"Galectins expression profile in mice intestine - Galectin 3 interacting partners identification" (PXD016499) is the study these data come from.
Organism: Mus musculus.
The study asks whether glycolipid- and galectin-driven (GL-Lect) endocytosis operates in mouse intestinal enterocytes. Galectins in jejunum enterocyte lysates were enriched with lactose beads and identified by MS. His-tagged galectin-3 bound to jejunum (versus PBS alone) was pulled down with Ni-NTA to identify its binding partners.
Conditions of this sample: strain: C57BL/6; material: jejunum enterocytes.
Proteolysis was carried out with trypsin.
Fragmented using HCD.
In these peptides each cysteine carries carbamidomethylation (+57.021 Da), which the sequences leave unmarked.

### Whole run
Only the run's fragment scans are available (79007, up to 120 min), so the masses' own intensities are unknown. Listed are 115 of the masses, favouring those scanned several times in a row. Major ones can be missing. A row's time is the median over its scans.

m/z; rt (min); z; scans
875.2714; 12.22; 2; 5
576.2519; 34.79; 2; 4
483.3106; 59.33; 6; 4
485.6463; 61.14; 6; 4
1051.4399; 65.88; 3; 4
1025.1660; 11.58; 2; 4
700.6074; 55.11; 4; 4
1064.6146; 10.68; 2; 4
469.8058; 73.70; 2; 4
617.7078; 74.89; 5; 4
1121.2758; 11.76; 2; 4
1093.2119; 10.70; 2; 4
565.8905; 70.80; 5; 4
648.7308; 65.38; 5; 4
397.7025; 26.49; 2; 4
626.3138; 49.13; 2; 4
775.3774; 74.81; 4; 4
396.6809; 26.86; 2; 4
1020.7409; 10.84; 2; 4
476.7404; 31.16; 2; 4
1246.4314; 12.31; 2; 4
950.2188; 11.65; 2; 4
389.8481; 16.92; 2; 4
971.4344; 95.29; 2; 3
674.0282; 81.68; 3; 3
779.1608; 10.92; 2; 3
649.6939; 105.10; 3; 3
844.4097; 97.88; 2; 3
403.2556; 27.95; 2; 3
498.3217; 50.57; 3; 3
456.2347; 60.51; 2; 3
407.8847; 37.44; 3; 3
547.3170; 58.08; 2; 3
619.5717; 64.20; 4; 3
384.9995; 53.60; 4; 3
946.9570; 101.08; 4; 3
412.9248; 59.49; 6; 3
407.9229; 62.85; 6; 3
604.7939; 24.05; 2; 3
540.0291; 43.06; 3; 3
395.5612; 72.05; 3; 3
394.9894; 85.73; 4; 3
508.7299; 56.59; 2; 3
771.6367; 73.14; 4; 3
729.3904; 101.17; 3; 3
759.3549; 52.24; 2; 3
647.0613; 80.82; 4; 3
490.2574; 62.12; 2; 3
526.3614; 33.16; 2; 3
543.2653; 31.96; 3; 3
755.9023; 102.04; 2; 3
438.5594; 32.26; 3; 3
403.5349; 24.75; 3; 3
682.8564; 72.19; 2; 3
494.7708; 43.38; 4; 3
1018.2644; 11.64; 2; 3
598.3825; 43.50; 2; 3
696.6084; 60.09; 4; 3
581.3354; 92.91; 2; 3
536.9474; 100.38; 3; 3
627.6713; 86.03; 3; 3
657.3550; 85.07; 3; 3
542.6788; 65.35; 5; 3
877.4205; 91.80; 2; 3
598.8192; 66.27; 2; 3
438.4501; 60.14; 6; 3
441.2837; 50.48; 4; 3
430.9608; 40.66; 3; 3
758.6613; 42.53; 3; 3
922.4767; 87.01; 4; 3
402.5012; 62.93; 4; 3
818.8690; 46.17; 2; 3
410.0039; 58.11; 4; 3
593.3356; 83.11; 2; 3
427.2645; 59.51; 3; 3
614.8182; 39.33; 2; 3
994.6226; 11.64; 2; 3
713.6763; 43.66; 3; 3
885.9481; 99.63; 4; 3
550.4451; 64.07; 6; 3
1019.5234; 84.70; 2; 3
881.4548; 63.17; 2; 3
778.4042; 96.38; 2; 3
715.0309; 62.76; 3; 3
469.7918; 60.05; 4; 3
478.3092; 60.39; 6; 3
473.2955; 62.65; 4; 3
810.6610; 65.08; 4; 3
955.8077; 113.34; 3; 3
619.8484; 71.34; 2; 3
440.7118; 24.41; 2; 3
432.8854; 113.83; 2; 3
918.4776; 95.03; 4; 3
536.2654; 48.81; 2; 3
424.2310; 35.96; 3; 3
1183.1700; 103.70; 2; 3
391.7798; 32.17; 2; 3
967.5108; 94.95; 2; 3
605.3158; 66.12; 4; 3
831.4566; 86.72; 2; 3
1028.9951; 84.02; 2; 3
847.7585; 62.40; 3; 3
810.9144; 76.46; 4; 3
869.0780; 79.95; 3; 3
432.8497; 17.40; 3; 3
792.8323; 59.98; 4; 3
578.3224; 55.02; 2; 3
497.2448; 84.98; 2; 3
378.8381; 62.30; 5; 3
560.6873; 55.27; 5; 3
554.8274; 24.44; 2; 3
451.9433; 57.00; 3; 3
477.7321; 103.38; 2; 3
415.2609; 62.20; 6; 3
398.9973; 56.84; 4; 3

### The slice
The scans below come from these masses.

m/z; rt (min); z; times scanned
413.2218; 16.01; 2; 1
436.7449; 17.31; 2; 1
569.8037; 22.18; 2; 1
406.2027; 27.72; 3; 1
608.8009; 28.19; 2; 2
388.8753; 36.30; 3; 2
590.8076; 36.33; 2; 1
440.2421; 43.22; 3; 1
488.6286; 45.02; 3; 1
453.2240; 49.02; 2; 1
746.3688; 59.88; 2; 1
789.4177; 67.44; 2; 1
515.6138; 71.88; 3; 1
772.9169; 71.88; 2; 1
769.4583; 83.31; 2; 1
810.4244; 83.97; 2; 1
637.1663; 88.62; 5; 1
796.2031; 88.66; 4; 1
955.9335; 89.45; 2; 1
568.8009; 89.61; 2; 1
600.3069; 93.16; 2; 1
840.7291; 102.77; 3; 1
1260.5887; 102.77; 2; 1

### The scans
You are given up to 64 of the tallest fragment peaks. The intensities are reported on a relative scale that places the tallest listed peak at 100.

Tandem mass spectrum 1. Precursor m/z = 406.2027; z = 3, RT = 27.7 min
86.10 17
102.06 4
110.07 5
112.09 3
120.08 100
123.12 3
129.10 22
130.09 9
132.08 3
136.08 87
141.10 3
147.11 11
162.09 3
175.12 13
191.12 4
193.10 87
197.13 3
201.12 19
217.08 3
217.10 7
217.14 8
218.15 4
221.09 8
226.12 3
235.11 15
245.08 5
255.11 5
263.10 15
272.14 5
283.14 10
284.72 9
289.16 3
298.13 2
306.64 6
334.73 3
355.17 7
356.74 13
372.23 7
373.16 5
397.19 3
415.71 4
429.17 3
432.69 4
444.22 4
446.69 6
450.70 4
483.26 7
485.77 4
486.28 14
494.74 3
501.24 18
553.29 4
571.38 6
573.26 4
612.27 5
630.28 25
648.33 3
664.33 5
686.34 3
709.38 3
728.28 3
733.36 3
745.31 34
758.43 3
Peptide: DLTGPSHAGAYK, good
Identified fragments:
86.10 → imm(L/I)
110.07 → imm(H)
129.10 → y1-18
130.09 → y1-17
136.08 → imm(Y)
147.11 → y1
201.12 → a2
415.71 → y8^2
444.22 → y9^2
494.74 → y10^2
733.36 → y7

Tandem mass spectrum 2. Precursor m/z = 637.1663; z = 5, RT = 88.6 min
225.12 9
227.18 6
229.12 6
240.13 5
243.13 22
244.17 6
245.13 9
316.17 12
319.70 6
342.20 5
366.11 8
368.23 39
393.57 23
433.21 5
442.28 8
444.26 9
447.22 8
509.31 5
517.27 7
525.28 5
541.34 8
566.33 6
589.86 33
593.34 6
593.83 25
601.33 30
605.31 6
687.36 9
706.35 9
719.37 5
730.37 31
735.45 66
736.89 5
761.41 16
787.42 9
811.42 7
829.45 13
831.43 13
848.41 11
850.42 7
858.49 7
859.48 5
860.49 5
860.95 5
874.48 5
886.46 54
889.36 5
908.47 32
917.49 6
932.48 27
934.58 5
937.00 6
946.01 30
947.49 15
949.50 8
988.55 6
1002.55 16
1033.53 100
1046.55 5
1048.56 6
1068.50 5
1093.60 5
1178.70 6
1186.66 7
Peptide: GSLVHVKDTDIAVHTFLGIPFAKPPVGPLR, good
Identified fragments:
240.13 → b3-18
316.17 → PFA internal
319.70 → y6^2
368.23 → y7^2
393.57 → y11^3
442.28 → y4
444.26 → PFAK internal
525.28 → b15^3
589.86 → y11^2
593.34 → b6
735.45 → y7
736.89 → b14^2
787.42 → b15^2
860.95 → b16^2
917.49 → b17^2
934.58 → y9
937.00 → b18-18^2
946.01 → b18^2
1002.55 → b19^2
1178.70 → y11

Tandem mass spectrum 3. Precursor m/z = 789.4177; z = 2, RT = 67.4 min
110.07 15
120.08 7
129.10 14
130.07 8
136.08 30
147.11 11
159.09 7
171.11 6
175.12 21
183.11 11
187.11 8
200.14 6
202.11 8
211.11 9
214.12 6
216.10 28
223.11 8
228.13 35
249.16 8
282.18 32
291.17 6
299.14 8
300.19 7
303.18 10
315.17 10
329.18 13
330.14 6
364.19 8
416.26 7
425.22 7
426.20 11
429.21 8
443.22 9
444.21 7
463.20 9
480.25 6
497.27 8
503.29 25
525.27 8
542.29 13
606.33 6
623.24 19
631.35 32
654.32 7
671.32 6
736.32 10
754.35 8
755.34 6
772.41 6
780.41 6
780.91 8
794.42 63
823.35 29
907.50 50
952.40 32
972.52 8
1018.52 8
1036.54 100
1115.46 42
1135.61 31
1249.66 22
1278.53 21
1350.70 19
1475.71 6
Peptide: LNTNVELYQSLQR, firm
Identified fragments:
136.08 → imm(Y)
175.12 → y1
200.14 → a2
211.11 → b2-17
214.12 → NV internal
216.10 → NT internal
228.13 → b2
303.18 → y2
315.17 → TNV internal
329.18 → b3
330.14 → NTN internal
416.26 → y3
425.22 → b4-18
426.20 → b4-17
429.21 → NTNV internal
443.22 → b4
444.21 → TNVE internal
503.29 → y4
525.27 → b5-17
542.29 → b5
631.35 → y5
654.32 → b6-17
780.41 → prec-18^2
780.91 → prec-17^2
794.42 → y6
907.50 → y7
1036.54 → y8
1135.61 → y9
1249.66 → y10
1350.70 → y11

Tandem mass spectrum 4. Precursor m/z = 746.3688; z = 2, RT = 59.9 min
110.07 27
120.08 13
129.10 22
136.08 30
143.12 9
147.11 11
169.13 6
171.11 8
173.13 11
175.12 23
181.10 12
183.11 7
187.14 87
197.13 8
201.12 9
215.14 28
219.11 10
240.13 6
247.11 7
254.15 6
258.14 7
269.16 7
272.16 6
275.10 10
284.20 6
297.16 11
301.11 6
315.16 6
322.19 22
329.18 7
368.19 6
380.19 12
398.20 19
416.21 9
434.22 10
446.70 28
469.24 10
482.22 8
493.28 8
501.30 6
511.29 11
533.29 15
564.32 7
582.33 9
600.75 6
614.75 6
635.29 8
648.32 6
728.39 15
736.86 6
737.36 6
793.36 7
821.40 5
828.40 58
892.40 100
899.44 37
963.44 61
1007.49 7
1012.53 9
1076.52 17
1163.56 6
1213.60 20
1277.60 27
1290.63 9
Peptide: TLGGSIAPM(ox)DVCVR, firm
Identified fragments:
143.12 → LG-28 internal
171.11 → LG internal
173.13 → SI-28 internal
175.12 → y1
183.11 → SI-18 internal
187.14 → a2
197.13 → b2-18
201.12 → SI internal
215.14 → b2
240.13 → GSI-18 internal
254.15 → b3-18
258.14 → GSI internal
272.16 → b3
315.16 → LGGS internal
329.18 → b4
398.20 → b5-18
416.21 → b5
434.22 → y3
446.70 → y7^2
482.22 → y8^2
511.29 → b6-18
533.29 → y4
582.33 → b7-18
648.32 → y5
737.36 → prec-18^2
828.40 → y7-64
892.40 → y7
899.44 → y8-64
963.44 → y8
1012.53 → y9-64
1076.52 → y9
1163.56 → y10
1213.60 → y12-64
1277.60 → y12

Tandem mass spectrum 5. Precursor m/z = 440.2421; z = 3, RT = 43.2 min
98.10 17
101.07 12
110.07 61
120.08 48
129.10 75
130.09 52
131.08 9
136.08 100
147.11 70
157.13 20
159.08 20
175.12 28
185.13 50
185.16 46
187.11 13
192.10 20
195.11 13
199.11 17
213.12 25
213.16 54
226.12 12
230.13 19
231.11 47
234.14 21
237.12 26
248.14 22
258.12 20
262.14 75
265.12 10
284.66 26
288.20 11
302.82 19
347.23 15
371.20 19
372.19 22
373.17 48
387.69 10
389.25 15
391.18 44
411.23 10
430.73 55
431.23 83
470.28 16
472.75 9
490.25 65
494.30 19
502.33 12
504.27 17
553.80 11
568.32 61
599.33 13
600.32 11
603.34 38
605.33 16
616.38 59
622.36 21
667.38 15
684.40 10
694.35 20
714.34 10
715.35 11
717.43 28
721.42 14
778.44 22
Peptide: (+26)-VSVADHSLHLSK, good
Identified fragments:
98.10 → a1
110.07 → imm(H)
129.10 → y1-18
130.09 → y1-17
147.11 → y1
185.13 → a2
195.11 → b2-18
213.12 → b2
234.14 → y2
347.23 → y3
373.17 → SVAD internal
411.23 → y7^2
504.27 → y9^2
553.80 → y10^2
684.40 → y6

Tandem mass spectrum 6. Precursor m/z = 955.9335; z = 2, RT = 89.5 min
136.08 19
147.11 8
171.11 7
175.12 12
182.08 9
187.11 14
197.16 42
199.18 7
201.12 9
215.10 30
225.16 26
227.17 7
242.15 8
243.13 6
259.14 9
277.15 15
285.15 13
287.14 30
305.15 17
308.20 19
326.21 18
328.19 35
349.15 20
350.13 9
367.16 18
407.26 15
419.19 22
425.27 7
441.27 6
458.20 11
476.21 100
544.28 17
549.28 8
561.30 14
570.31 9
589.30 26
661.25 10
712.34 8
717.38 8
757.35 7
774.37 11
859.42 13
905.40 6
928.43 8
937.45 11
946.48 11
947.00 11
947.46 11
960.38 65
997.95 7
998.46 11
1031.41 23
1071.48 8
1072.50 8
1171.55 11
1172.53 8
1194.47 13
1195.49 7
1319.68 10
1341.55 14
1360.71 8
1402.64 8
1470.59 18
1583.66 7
Peptide: DVLIEFYAPW(ox)CGHCK, fair / DVLIEFYAP(ox)WCGHCK, speculative
Same sequence; the site is what is uncertain.
Identified fragments under the best match:
136.08 → imm(Y)
147.11 → y1
187.11 → a2
215.10 → b2
328.19 → b3
441.27 → b4
570.31 → b5
661.25 → y5
717.38 → b6
960.38 → y7
1031.41 → y8
1194.47 → y9
1341.55 → y10
1470.59 → y11
1583.66 → y12

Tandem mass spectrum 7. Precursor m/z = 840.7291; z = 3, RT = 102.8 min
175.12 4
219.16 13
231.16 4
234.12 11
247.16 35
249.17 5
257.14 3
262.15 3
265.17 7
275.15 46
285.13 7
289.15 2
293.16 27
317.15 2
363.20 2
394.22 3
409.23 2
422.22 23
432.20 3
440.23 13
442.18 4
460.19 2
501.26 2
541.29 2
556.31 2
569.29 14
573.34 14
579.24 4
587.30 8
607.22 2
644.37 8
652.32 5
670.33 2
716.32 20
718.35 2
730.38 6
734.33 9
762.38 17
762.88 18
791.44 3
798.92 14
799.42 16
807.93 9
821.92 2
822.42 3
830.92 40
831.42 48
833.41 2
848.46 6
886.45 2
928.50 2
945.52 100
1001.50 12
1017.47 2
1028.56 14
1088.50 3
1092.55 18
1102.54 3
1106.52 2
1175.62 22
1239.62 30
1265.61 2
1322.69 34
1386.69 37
Peptide: FSEDCLYLNIYTPADLTQNSR, good
Identified fragments:
175.12 → y1
262.15 → y2
501.26 → y9^2
587.30 → y5-18
833.41 → y7
886.45 → y8-18
1001.50 → y9
1102.54 → y10
1265.61 → y11

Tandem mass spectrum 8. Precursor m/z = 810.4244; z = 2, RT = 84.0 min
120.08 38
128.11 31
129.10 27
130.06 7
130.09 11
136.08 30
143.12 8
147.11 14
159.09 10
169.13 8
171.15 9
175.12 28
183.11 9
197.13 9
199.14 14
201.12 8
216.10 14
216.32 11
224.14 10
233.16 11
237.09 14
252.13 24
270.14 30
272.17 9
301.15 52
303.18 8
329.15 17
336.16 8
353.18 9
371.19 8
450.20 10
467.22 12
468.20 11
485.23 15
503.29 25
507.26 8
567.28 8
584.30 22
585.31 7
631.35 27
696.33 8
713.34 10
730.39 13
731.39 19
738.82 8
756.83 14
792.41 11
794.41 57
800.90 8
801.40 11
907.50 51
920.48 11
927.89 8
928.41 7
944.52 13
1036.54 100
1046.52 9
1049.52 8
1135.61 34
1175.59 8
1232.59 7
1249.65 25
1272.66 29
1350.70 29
Compared with scan 3, the neutral mass is about 42.01 Da heavier. Shared peaks include that scan's y4, y5, y6, y7, y8, y9, y10 and y11. Shifted by that mass: scan 3's b2 to 270.14, b3 to 371.19, b4 to 485.23, b5 to 584.30.
Peptide: (ac)-LNTNVELYQSLQR, fair
Identified fragments:
128.11 → a1
136.08 → imm(Y)
175.12 → y1
183.11 → SL-18 internal
201.12 → SL internal
216.10 → NT internal
252.13 → b2-18
270.14 → b2
303.18 → y2
353.18 → b3-18
371.19 → b3
467.22 → b4-18
468.20 → b4-17
485.23 → b4
503.29 → y4
567.28 → b5-17
584.30 → b5
631.35 → y5
696.33 → b6-17
713.34 → b6
794.41 → y6
907.50 → y7
1036.54 → y8
1135.61 → y9
1249.65 → y10
1350.70 → y11

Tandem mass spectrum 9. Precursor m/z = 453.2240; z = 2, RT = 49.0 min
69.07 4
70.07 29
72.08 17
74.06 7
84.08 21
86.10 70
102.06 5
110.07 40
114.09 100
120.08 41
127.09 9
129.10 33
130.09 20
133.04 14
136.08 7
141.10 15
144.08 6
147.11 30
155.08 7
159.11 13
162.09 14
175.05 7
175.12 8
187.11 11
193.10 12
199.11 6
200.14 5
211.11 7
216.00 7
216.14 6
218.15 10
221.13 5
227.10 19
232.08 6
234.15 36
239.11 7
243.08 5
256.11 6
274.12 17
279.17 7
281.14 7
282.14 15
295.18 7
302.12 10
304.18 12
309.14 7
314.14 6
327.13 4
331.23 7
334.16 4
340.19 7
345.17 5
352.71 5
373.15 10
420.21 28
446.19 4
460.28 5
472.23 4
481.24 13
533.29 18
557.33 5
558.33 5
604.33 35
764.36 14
Peptide: (ac)-VCALGESK, good
Identified fragments:
72.08 → imm(V)
84.08 → imm(K-17)
86.10 → imm(L/I)
102.06 → imm(E)
114.09 → a1
129.10 → y1-18
130.09 → y1-17
133.04 → imm(C(cam))
147.11 → y1
216.14 → y2-18
232.08 → CA internal
234.15 → y2
274.12 → a2
302.12 → b2
373.15 → b3
420.21 → y4
533.29 → y5
604.33 → y6
764.36 → y7

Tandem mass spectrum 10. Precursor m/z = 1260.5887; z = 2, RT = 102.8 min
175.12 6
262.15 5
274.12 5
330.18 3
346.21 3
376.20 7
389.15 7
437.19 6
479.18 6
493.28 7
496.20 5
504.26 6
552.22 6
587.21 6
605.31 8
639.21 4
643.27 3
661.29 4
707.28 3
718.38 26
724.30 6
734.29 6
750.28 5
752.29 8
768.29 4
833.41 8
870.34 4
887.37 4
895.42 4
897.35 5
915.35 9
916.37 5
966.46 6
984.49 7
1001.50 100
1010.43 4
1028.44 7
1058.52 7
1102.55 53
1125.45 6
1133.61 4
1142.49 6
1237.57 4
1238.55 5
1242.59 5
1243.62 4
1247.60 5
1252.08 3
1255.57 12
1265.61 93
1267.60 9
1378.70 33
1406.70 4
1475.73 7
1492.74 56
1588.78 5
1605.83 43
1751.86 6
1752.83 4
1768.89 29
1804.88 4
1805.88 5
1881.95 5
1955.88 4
The same neutral mass as scan 7, at another charge and at about the same time. Shared peaks include scan 7's y1, y2, y7, y9, y10 and y11.
Peptide: FSEDCLYLNIYTPADLTQNSR, firm
Identified fragments:
175.12 → y1
262.15 → y2
274.12 → CL internal
376.20 → y3
389.15 → DCL internal
437.19 → CLY internal
479.18 → b4
639.21 → b5
718.38 → y6
724.30 → a6
734.29 → b6-18
752.29 → b6
833.41 → y7
887.37 → a7
897.35 → b7-18
915.35 → b7
984.49 → y9-17
1001.50 → y9
1010.43 → b8-18
1028.44 → b8
1102.55 → y10
1125.45 → b9-17
1142.49 → b9
1238.55 → b10-17
1247.60 → y11-18
1252.08 → prec-17^2
1255.57 → b10
1265.61 → y11
1378.70 → y12
1492.74 → y13
1605.83 → y14
1751.86 → y15-17
1768.89 → y15

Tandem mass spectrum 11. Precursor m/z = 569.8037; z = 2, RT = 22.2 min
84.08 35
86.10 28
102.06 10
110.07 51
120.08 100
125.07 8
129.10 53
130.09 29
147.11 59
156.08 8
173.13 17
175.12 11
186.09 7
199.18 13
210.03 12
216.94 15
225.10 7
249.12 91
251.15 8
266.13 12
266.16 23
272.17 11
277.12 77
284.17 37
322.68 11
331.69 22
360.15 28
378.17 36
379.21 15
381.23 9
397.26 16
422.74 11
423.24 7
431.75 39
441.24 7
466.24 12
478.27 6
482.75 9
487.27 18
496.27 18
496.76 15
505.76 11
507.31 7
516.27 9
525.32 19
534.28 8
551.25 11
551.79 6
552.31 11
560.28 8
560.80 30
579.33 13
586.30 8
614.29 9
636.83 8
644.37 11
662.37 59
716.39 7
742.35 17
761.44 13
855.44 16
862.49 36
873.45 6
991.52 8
Peptide: FETVHQIHK, firm
Identified fragments:
84.08 → imm(K-17)
86.10 → imm(L/I)
102.06 → imm(E)
110.07 → imm(H)
120.08 → imm(F)
129.10 → y1-18
130.09 → y1-17
147.11 → y1
249.12 → a2
251.15 → IH internal
266.13 → HQ internal
266.16 → y2-18
277.12 → b2
284.17 → y2
331.69 → y5^2
360.15 → b3-18
378.17 → b3
379.21 → HQI internal
381.23 → y6^2
397.26 → y3
422.74 → y7-18^2
423.24 → y7-17^2
431.75 → y7^2
466.24 → TVHQ internal
487.27 → y8-18^2
496.27 → y8^2
507.31 → y4-18
516.27 → HQIH internal
525.32 → y4
560.80 → prec-18^2
586.30 → a5
614.29 → b5
662.37 → y5
742.35 → b6
761.44 → y6
855.44 → b7
862.49 → y7

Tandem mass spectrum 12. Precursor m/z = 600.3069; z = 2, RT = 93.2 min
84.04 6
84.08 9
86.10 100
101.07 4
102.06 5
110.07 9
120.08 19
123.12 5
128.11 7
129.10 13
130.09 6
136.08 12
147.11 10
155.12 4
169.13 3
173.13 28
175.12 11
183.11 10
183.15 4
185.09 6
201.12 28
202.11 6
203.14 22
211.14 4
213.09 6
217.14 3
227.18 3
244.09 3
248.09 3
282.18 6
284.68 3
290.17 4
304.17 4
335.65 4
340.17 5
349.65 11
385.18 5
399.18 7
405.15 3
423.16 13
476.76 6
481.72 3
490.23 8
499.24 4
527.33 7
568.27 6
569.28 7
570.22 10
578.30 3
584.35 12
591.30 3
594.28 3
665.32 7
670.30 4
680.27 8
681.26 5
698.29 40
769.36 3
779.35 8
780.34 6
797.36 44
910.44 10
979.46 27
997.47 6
Peptide: (ac)-ENHFQVLSLA, good
Identified fragments:
84.04 → imm(E-18)
86.10 → imm(L/I)
101.07 → imm(Q)
102.06 → imm(E)
110.07 → imm(H)
120.08 → imm(F)
173.13 → LS-28 internal
183.11 → LS-18 internal
201.12 → LS internal
203.14 → y2
290.17 → y3
349.65 → b5^2
399.18 → b6^2
405.15 → b3-18
423.16 → b3
490.23 → b8-18^2
499.24 → b8^2
570.22 → b4
591.30 → prec-18^2
670.30 → a5
680.27 → b5-18
681.26 → b5-17
698.29 → b5
769.36 → a6
779.35 → b6-18
780.34 → b6-17
797.36 → b6
910.44 → b7
979.46 → b8-18
997.47 → b8

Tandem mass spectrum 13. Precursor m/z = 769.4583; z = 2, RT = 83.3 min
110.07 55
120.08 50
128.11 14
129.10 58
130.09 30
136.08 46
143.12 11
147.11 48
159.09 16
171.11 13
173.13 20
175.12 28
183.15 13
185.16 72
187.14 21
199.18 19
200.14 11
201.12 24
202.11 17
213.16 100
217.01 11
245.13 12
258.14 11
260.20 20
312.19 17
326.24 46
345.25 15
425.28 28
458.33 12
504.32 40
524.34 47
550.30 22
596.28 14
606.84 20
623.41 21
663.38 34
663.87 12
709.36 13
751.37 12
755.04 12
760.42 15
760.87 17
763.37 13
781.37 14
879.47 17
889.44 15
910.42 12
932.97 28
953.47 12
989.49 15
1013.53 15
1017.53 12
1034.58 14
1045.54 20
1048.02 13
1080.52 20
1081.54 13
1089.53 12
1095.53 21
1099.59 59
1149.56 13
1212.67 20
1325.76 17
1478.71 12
Peptide: LVLIGSNHSLPFLK, good
Identified fragments:
110.07 → imm(H)
120.08 → imm(F)
129.10 → y1-18
130.09 → y1-17
143.12 → IG-28 internal
147.11 → y1
171.11 → IG internal
173.13 → SL-28 internal
185.16 → a2
201.12 → SL internal
213.16 → b2
245.13 → PF internal
258.14 → IGS internal
260.20 → y2
326.24 → b3
504.32 → y4
550.30 → y10^2
606.84 → y11^2
663.38 → y12^2
1099.59 → y10
1212.67 → y11
1325.76 → y12

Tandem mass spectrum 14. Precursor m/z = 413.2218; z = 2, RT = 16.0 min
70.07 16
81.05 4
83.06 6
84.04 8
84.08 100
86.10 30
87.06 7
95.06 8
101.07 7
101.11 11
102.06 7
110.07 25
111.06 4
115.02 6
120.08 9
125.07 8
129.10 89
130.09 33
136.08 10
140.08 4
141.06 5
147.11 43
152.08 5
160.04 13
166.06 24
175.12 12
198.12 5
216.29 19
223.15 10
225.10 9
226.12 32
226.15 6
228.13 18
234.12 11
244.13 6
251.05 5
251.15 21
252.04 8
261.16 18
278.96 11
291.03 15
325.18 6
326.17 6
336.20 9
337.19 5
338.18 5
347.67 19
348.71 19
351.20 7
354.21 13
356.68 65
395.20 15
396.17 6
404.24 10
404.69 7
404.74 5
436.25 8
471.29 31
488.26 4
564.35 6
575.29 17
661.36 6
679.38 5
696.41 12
Peptide: IHSHGFK, firm
Identified fragments:
84.08 → imm(K-17)
86.10 → imm(L/I)
101.11 → imm(K)
110.07 → imm(H)
120.08 → imm(F)
129.10 → y1-18
130.09 → y1-17
147.11 → y1
223.15 → a2
251.15 → b2
338.18 → b3
347.67 → y6-18^2
351.20 → y3
356.68 → y6^2
488.26 → y4
575.29 → y5

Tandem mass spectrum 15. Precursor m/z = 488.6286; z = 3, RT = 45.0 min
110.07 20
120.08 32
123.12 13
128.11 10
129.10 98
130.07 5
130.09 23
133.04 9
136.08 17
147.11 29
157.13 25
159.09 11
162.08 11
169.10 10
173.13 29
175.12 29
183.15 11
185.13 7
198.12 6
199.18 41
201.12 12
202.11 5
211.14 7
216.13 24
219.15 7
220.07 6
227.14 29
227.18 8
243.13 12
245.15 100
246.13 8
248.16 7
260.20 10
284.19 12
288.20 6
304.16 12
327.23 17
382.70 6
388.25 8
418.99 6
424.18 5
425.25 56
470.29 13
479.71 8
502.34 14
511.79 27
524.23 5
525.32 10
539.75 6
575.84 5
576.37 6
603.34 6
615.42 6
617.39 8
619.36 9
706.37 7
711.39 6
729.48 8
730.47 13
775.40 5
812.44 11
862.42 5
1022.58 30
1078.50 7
Peptide: IISKPLTWHGALK, firm
Identified fragments:
110.07 → imm(H)
129.10 → y1-18
130.09 → y1-17
147.11 → y1
159.09 → imm(W)
199.18 → a2
227.18 → b2
260.20 → y2
388.25 → y4
470.29 → b8^2
511.79 → y9^2
525.32 → y5
575.84 → y10^2
619.36 → y11^2
711.39 → y6
812.44 → y7
1022.58 → y9

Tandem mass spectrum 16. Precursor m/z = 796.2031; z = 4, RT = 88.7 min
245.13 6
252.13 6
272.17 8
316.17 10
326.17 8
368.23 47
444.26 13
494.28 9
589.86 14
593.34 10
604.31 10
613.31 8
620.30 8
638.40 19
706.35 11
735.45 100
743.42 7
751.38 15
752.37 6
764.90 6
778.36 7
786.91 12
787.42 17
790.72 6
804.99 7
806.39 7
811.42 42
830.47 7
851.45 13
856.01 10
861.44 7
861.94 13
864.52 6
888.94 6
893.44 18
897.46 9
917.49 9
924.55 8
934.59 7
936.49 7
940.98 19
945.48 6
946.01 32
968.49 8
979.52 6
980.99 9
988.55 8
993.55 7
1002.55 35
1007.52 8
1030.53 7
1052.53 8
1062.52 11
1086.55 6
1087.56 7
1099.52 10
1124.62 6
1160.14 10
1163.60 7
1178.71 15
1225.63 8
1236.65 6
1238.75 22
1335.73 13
Same neutral mass as scan 2, in a different charge state and at about the same time. Recurring here: scan 2's b17^2, b18^2, b19^2, y7, y7^2, y9, y11 and y11^2.
Peptide: GSLVHVKDTDIAVHTFLGIPFAKPPVGPLR, good
Identified fragments:
245.13 → PF internal
316.17 → PFA internal
368.23 → y7^2
444.26 → PFAK internal
494.28 → b5
589.86 → y11^2
593.34 → b6
638.40 → y6
735.45 → y7
787.42 → b15^2
804.99 → y15^2
917.49 → b17^2
934.59 → y9
946.01 → b18^2
993.55 → b19-18^2
1002.55 → b19^2
1052.53 → b10
1124.62 → b21^2
1160.14 → b22^2
1178.71 → y11
1236.65 → b12
1335.73 → b13

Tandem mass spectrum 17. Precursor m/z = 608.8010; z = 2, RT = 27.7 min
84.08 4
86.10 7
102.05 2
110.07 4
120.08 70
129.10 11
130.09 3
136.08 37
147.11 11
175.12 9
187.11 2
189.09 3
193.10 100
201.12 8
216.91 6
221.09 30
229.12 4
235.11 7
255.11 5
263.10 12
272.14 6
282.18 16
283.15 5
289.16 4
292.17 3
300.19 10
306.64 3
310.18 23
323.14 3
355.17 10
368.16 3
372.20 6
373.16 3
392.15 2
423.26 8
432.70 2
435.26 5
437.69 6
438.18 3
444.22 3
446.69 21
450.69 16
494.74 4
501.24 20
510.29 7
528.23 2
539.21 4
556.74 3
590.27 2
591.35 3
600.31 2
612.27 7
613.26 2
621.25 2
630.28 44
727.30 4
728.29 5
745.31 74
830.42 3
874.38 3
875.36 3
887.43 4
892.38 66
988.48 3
Same neutral mass as scan 1, in a different charge state and at about the same time. Shared peaks include scan 1's y1, y9^2 and y10^2.
Peptide: DLTGPSHAGAYK, good
Identified fragments:
84.08 → imm(K-17)
86.10 → imm(L/I)
110.07 → imm(H)
129.10 → y1-18
130.09 → y1-17
136.08 → imm(Y)
147.11 → y1
201.12 → a2
229.12 → b2
292.17 → y2-18
310.18 → y2
444.22 → y9^2
494.74 → y10^2
887.43 → y9
988.48 → y10

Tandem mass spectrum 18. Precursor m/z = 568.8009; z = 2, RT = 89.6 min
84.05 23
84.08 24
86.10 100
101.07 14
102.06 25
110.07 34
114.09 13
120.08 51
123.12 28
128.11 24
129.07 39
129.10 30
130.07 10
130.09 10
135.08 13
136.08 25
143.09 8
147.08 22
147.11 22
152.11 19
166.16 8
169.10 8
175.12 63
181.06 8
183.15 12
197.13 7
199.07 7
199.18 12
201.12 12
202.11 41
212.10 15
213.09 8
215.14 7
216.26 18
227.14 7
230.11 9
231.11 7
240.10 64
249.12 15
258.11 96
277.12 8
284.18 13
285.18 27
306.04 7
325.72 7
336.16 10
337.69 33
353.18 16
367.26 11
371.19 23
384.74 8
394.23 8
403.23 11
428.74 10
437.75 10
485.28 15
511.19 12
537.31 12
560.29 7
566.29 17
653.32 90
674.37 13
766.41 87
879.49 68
Peptide: (ac)-SQLLSYIDR, good
Identified fragments:
84.05 → imm(Q-17)
86.10 → imm(L/I)
101.07 → imm(Q)
102.06 → a1
136.08 → imm(Y)
175.12 → y1
201.12 → LS internal
230.11 → a2
240.10 → b2-18
258.11 → b2
353.18 → b3-18
371.19 → b3
403.23 → y3
566.29 → y4
653.32 → y5
766.41 → y6
879.49 → y7

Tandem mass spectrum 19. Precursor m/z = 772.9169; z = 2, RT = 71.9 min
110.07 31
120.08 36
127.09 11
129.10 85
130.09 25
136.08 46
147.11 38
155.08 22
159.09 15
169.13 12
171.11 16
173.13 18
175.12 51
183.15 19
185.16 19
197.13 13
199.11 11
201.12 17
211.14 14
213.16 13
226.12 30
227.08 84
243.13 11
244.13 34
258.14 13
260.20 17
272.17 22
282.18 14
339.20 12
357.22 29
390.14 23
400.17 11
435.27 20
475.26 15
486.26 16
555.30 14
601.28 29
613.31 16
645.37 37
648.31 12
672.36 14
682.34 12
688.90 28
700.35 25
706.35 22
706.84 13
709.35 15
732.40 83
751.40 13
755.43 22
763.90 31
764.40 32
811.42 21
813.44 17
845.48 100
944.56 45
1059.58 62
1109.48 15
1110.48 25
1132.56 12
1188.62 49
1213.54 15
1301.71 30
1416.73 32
Peptide: KDIEDVLSGIQTAR, firm
Identified fragments:
171.11 → GI internal
173.13 → LS-28 internal
175.12 → y1
185.16 → VL-28 internal
201.12 → LS internal
213.16 → VL internal
226.12 → b2-18
243.13 → IE internal
244.13 → b2
258.14 → LSG internal
339.20 → b3-18
357.22 → b3
475.26 → y4
486.26 → b4
601.28 → b5
645.37 → y6
672.36 → a6
682.34 → b6-18
700.35 → b6
732.40 → y7
764.40 → prec-17^2
813.44 → b7
845.48 → y8
944.56 → y9
1059.58 → y10
1188.62 → y11
1301.71 → y12
1416.73 → y13

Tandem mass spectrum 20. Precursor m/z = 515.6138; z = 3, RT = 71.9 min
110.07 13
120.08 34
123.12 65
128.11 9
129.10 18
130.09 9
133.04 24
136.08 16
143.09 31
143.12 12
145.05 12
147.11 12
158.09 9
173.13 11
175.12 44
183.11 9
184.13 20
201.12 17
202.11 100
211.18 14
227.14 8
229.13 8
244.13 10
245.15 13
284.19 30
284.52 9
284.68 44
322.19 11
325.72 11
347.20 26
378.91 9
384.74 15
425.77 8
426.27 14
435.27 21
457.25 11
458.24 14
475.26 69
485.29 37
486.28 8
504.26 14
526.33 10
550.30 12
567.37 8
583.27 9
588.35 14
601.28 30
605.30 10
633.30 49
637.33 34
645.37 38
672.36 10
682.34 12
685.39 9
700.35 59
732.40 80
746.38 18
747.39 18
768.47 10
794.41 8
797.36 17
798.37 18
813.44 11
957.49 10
The same neutral mass as scan 19, in a different charge state and at about the same time. The peaks in common include that scan's b2, b5, b6, b7, y1, y4, y6 and y7.
Peptide: KDIEDVLSGIQTAR, firm
Identified fragments:
158.09 → y1-17
175.12 → y1
229.13 → y2-17
244.13 → b2
347.20 → y3
457.25 → y4-18
458.24 → y4-17
475.26 → y4
583.27 → b5-18
601.28 → b5
645.37 → y6
672.36 → a6
682.34 → b6-18
700.35 → b6
732.40 → y7
813.44 → b7
957.49 → b9
Probably co-isolated: ARFEELCSDLFR (3+, m/z 514.92): y2 322.19, y3 435.27, b4 504.26, y4 550.30, b5 633.30, y5 637.33, b6 746.38, y6 797.36

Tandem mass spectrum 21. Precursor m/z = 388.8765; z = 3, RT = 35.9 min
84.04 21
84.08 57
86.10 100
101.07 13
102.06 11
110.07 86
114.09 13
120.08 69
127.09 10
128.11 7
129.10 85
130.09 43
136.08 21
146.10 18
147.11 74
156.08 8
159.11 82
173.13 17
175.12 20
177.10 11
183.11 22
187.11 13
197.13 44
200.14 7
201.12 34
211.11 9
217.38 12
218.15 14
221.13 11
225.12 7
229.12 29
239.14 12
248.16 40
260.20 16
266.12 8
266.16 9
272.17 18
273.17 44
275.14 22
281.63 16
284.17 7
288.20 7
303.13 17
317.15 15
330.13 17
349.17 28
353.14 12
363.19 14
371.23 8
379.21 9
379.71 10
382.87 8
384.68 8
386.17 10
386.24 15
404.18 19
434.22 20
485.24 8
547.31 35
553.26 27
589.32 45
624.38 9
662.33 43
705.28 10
Compared with scan 11, the neutral mass is about 26.01 Da heavier. The peaks in common include scan 11's y1 and y2. Moved by the same mass: scan 11's b2 to 303.13, b3 to 404.18.
Peptide: (+26)-FETVHQIHK, tentative
Identified fragments:
84.04 → imm(E-18)
84.08 → imm(K-17)
86.10 → imm(L/I)
101.07 → imm(Q)
102.06 → imm(E)
110.07 → imm(H)
120.08 → imm(F)
129.10 → y1-18
130.09 → y1-17
146.10 → a1
147.11 → y1
266.16 → y2-18
275.14 → a2
284.17 → y2
303.13 → b2
379.21 → HQI internal
382.87 → prec-18^3
384.68 → b6^2
386.17 → b3-18
404.18 → b3
485.24 → b4-18

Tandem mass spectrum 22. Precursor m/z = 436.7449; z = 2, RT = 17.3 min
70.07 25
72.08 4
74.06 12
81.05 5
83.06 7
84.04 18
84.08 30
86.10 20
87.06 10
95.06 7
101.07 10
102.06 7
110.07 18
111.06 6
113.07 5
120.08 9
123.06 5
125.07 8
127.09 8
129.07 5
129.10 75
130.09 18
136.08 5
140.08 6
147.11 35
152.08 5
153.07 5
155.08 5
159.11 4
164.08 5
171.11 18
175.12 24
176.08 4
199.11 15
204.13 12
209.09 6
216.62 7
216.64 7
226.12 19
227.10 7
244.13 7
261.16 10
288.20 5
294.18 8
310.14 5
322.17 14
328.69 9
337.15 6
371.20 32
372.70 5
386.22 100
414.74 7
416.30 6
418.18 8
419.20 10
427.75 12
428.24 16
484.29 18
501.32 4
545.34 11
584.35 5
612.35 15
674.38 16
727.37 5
Peptide: TPEEIRK, good / TPEELRK, speculative
The sequence fits with Ile and with Leu.
Identified fragments under the best match:
70.07 → imm(P)
74.06 → a1
84.04 → imm(E-18)
84.08 → imm(K-17)
86.10 → imm(L/I)
102.06 → imm(E)
129.10 → y1-18
130.09 → y1-17
147.11 → y1
171.11 → a2
199.11 → b2
310.14 → b3-18
328.69 → y5-18^2
386.22 → y6^2
416.30 → y3
545.34 → y4
674.38 → y5

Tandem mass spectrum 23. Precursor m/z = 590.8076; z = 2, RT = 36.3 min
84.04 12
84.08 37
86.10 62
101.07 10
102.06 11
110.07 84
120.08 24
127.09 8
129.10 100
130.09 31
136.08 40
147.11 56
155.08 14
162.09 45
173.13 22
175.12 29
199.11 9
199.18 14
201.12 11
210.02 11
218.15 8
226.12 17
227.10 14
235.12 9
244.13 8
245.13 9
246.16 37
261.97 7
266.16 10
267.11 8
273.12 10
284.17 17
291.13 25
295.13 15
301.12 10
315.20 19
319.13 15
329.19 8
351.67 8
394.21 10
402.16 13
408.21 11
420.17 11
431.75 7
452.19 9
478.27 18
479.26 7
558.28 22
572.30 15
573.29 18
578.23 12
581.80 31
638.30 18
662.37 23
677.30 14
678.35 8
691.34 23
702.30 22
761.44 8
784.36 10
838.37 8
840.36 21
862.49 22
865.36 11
Relative to scan 11, the neutral mass is about 42.01 Da heavier. Recurring here: that scan's y1, y2, y5, y6, y7 and y7^2. Moved by the same mass: scan 11's b2 to 319.13, b3 to 420.17, b6 to 784.36.
Peptide: (ac)-FETVHQIHK, fair
Identified fragments:
84.04 → imm(E-18)
84.08 → imm(K-17)
86.10 → imm(L/I)
101.07 → imm(Q)
102.06 → imm(E)
110.07 → imm(H)
120.08 → imm(F)
129.10 → y1-18
130.09 → y1-17
147.11 → y1
162.09 → a1
173.13 → TV-28 internal
201.12 → TV internal
266.16 → y2-18
284.17 → y2
291.13 → a2
301.12 → b2-18
319.13 → b2
402.16 → b3-18
420.17 → b3
431.75 → y7^2
581.80 → prec-18^2
662.37 → y5
761.44 → y6
784.36 → b6
862.49 → y7

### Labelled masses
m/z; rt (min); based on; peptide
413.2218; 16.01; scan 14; IHSHGFK
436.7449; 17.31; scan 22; TPEEIRK
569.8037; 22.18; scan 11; FETVHQIHK
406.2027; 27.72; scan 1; DLTGPSHAGAYK
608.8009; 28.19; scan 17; DLTGPSHAGAYK
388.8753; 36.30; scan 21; (+26)-FETVHQIHK (uncertain)
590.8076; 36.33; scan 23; (ac)-FETVHQIHK (uncertain)
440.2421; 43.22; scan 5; (+26)-VSVADHSLHLSK
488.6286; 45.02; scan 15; IISKPLTWHGALK
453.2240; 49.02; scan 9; (ac)-VCALGESK
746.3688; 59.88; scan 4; TLGGSIAPM(ox)DVCVR
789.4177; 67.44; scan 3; LNTNVELYQSLQR
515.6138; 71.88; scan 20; KDIEDVLSGIQTAR
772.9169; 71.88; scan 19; KDIEDVLSGIQTAR
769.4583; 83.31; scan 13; LVLIGSNHSLPFLK
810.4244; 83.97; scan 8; (ac)-LNTNVELYQSLQR (uncertain)
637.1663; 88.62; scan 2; GSLVHVKDTDIAVHTFLGIPFAKPPVGPLR
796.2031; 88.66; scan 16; GSLVHVKDTDIAVHTFLGIPFAKPPVGPLR
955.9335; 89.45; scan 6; DVLIEFYAPW(ox)CGHCK (uncertain)
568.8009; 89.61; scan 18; (ac)-SQLLSYIDR
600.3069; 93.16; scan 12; (ac)-ENHFQVLSLA
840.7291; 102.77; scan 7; FSEDCLYLNIYTPADLTQNSR
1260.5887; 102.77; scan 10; FSEDCLYLNIYTPADLTQNSR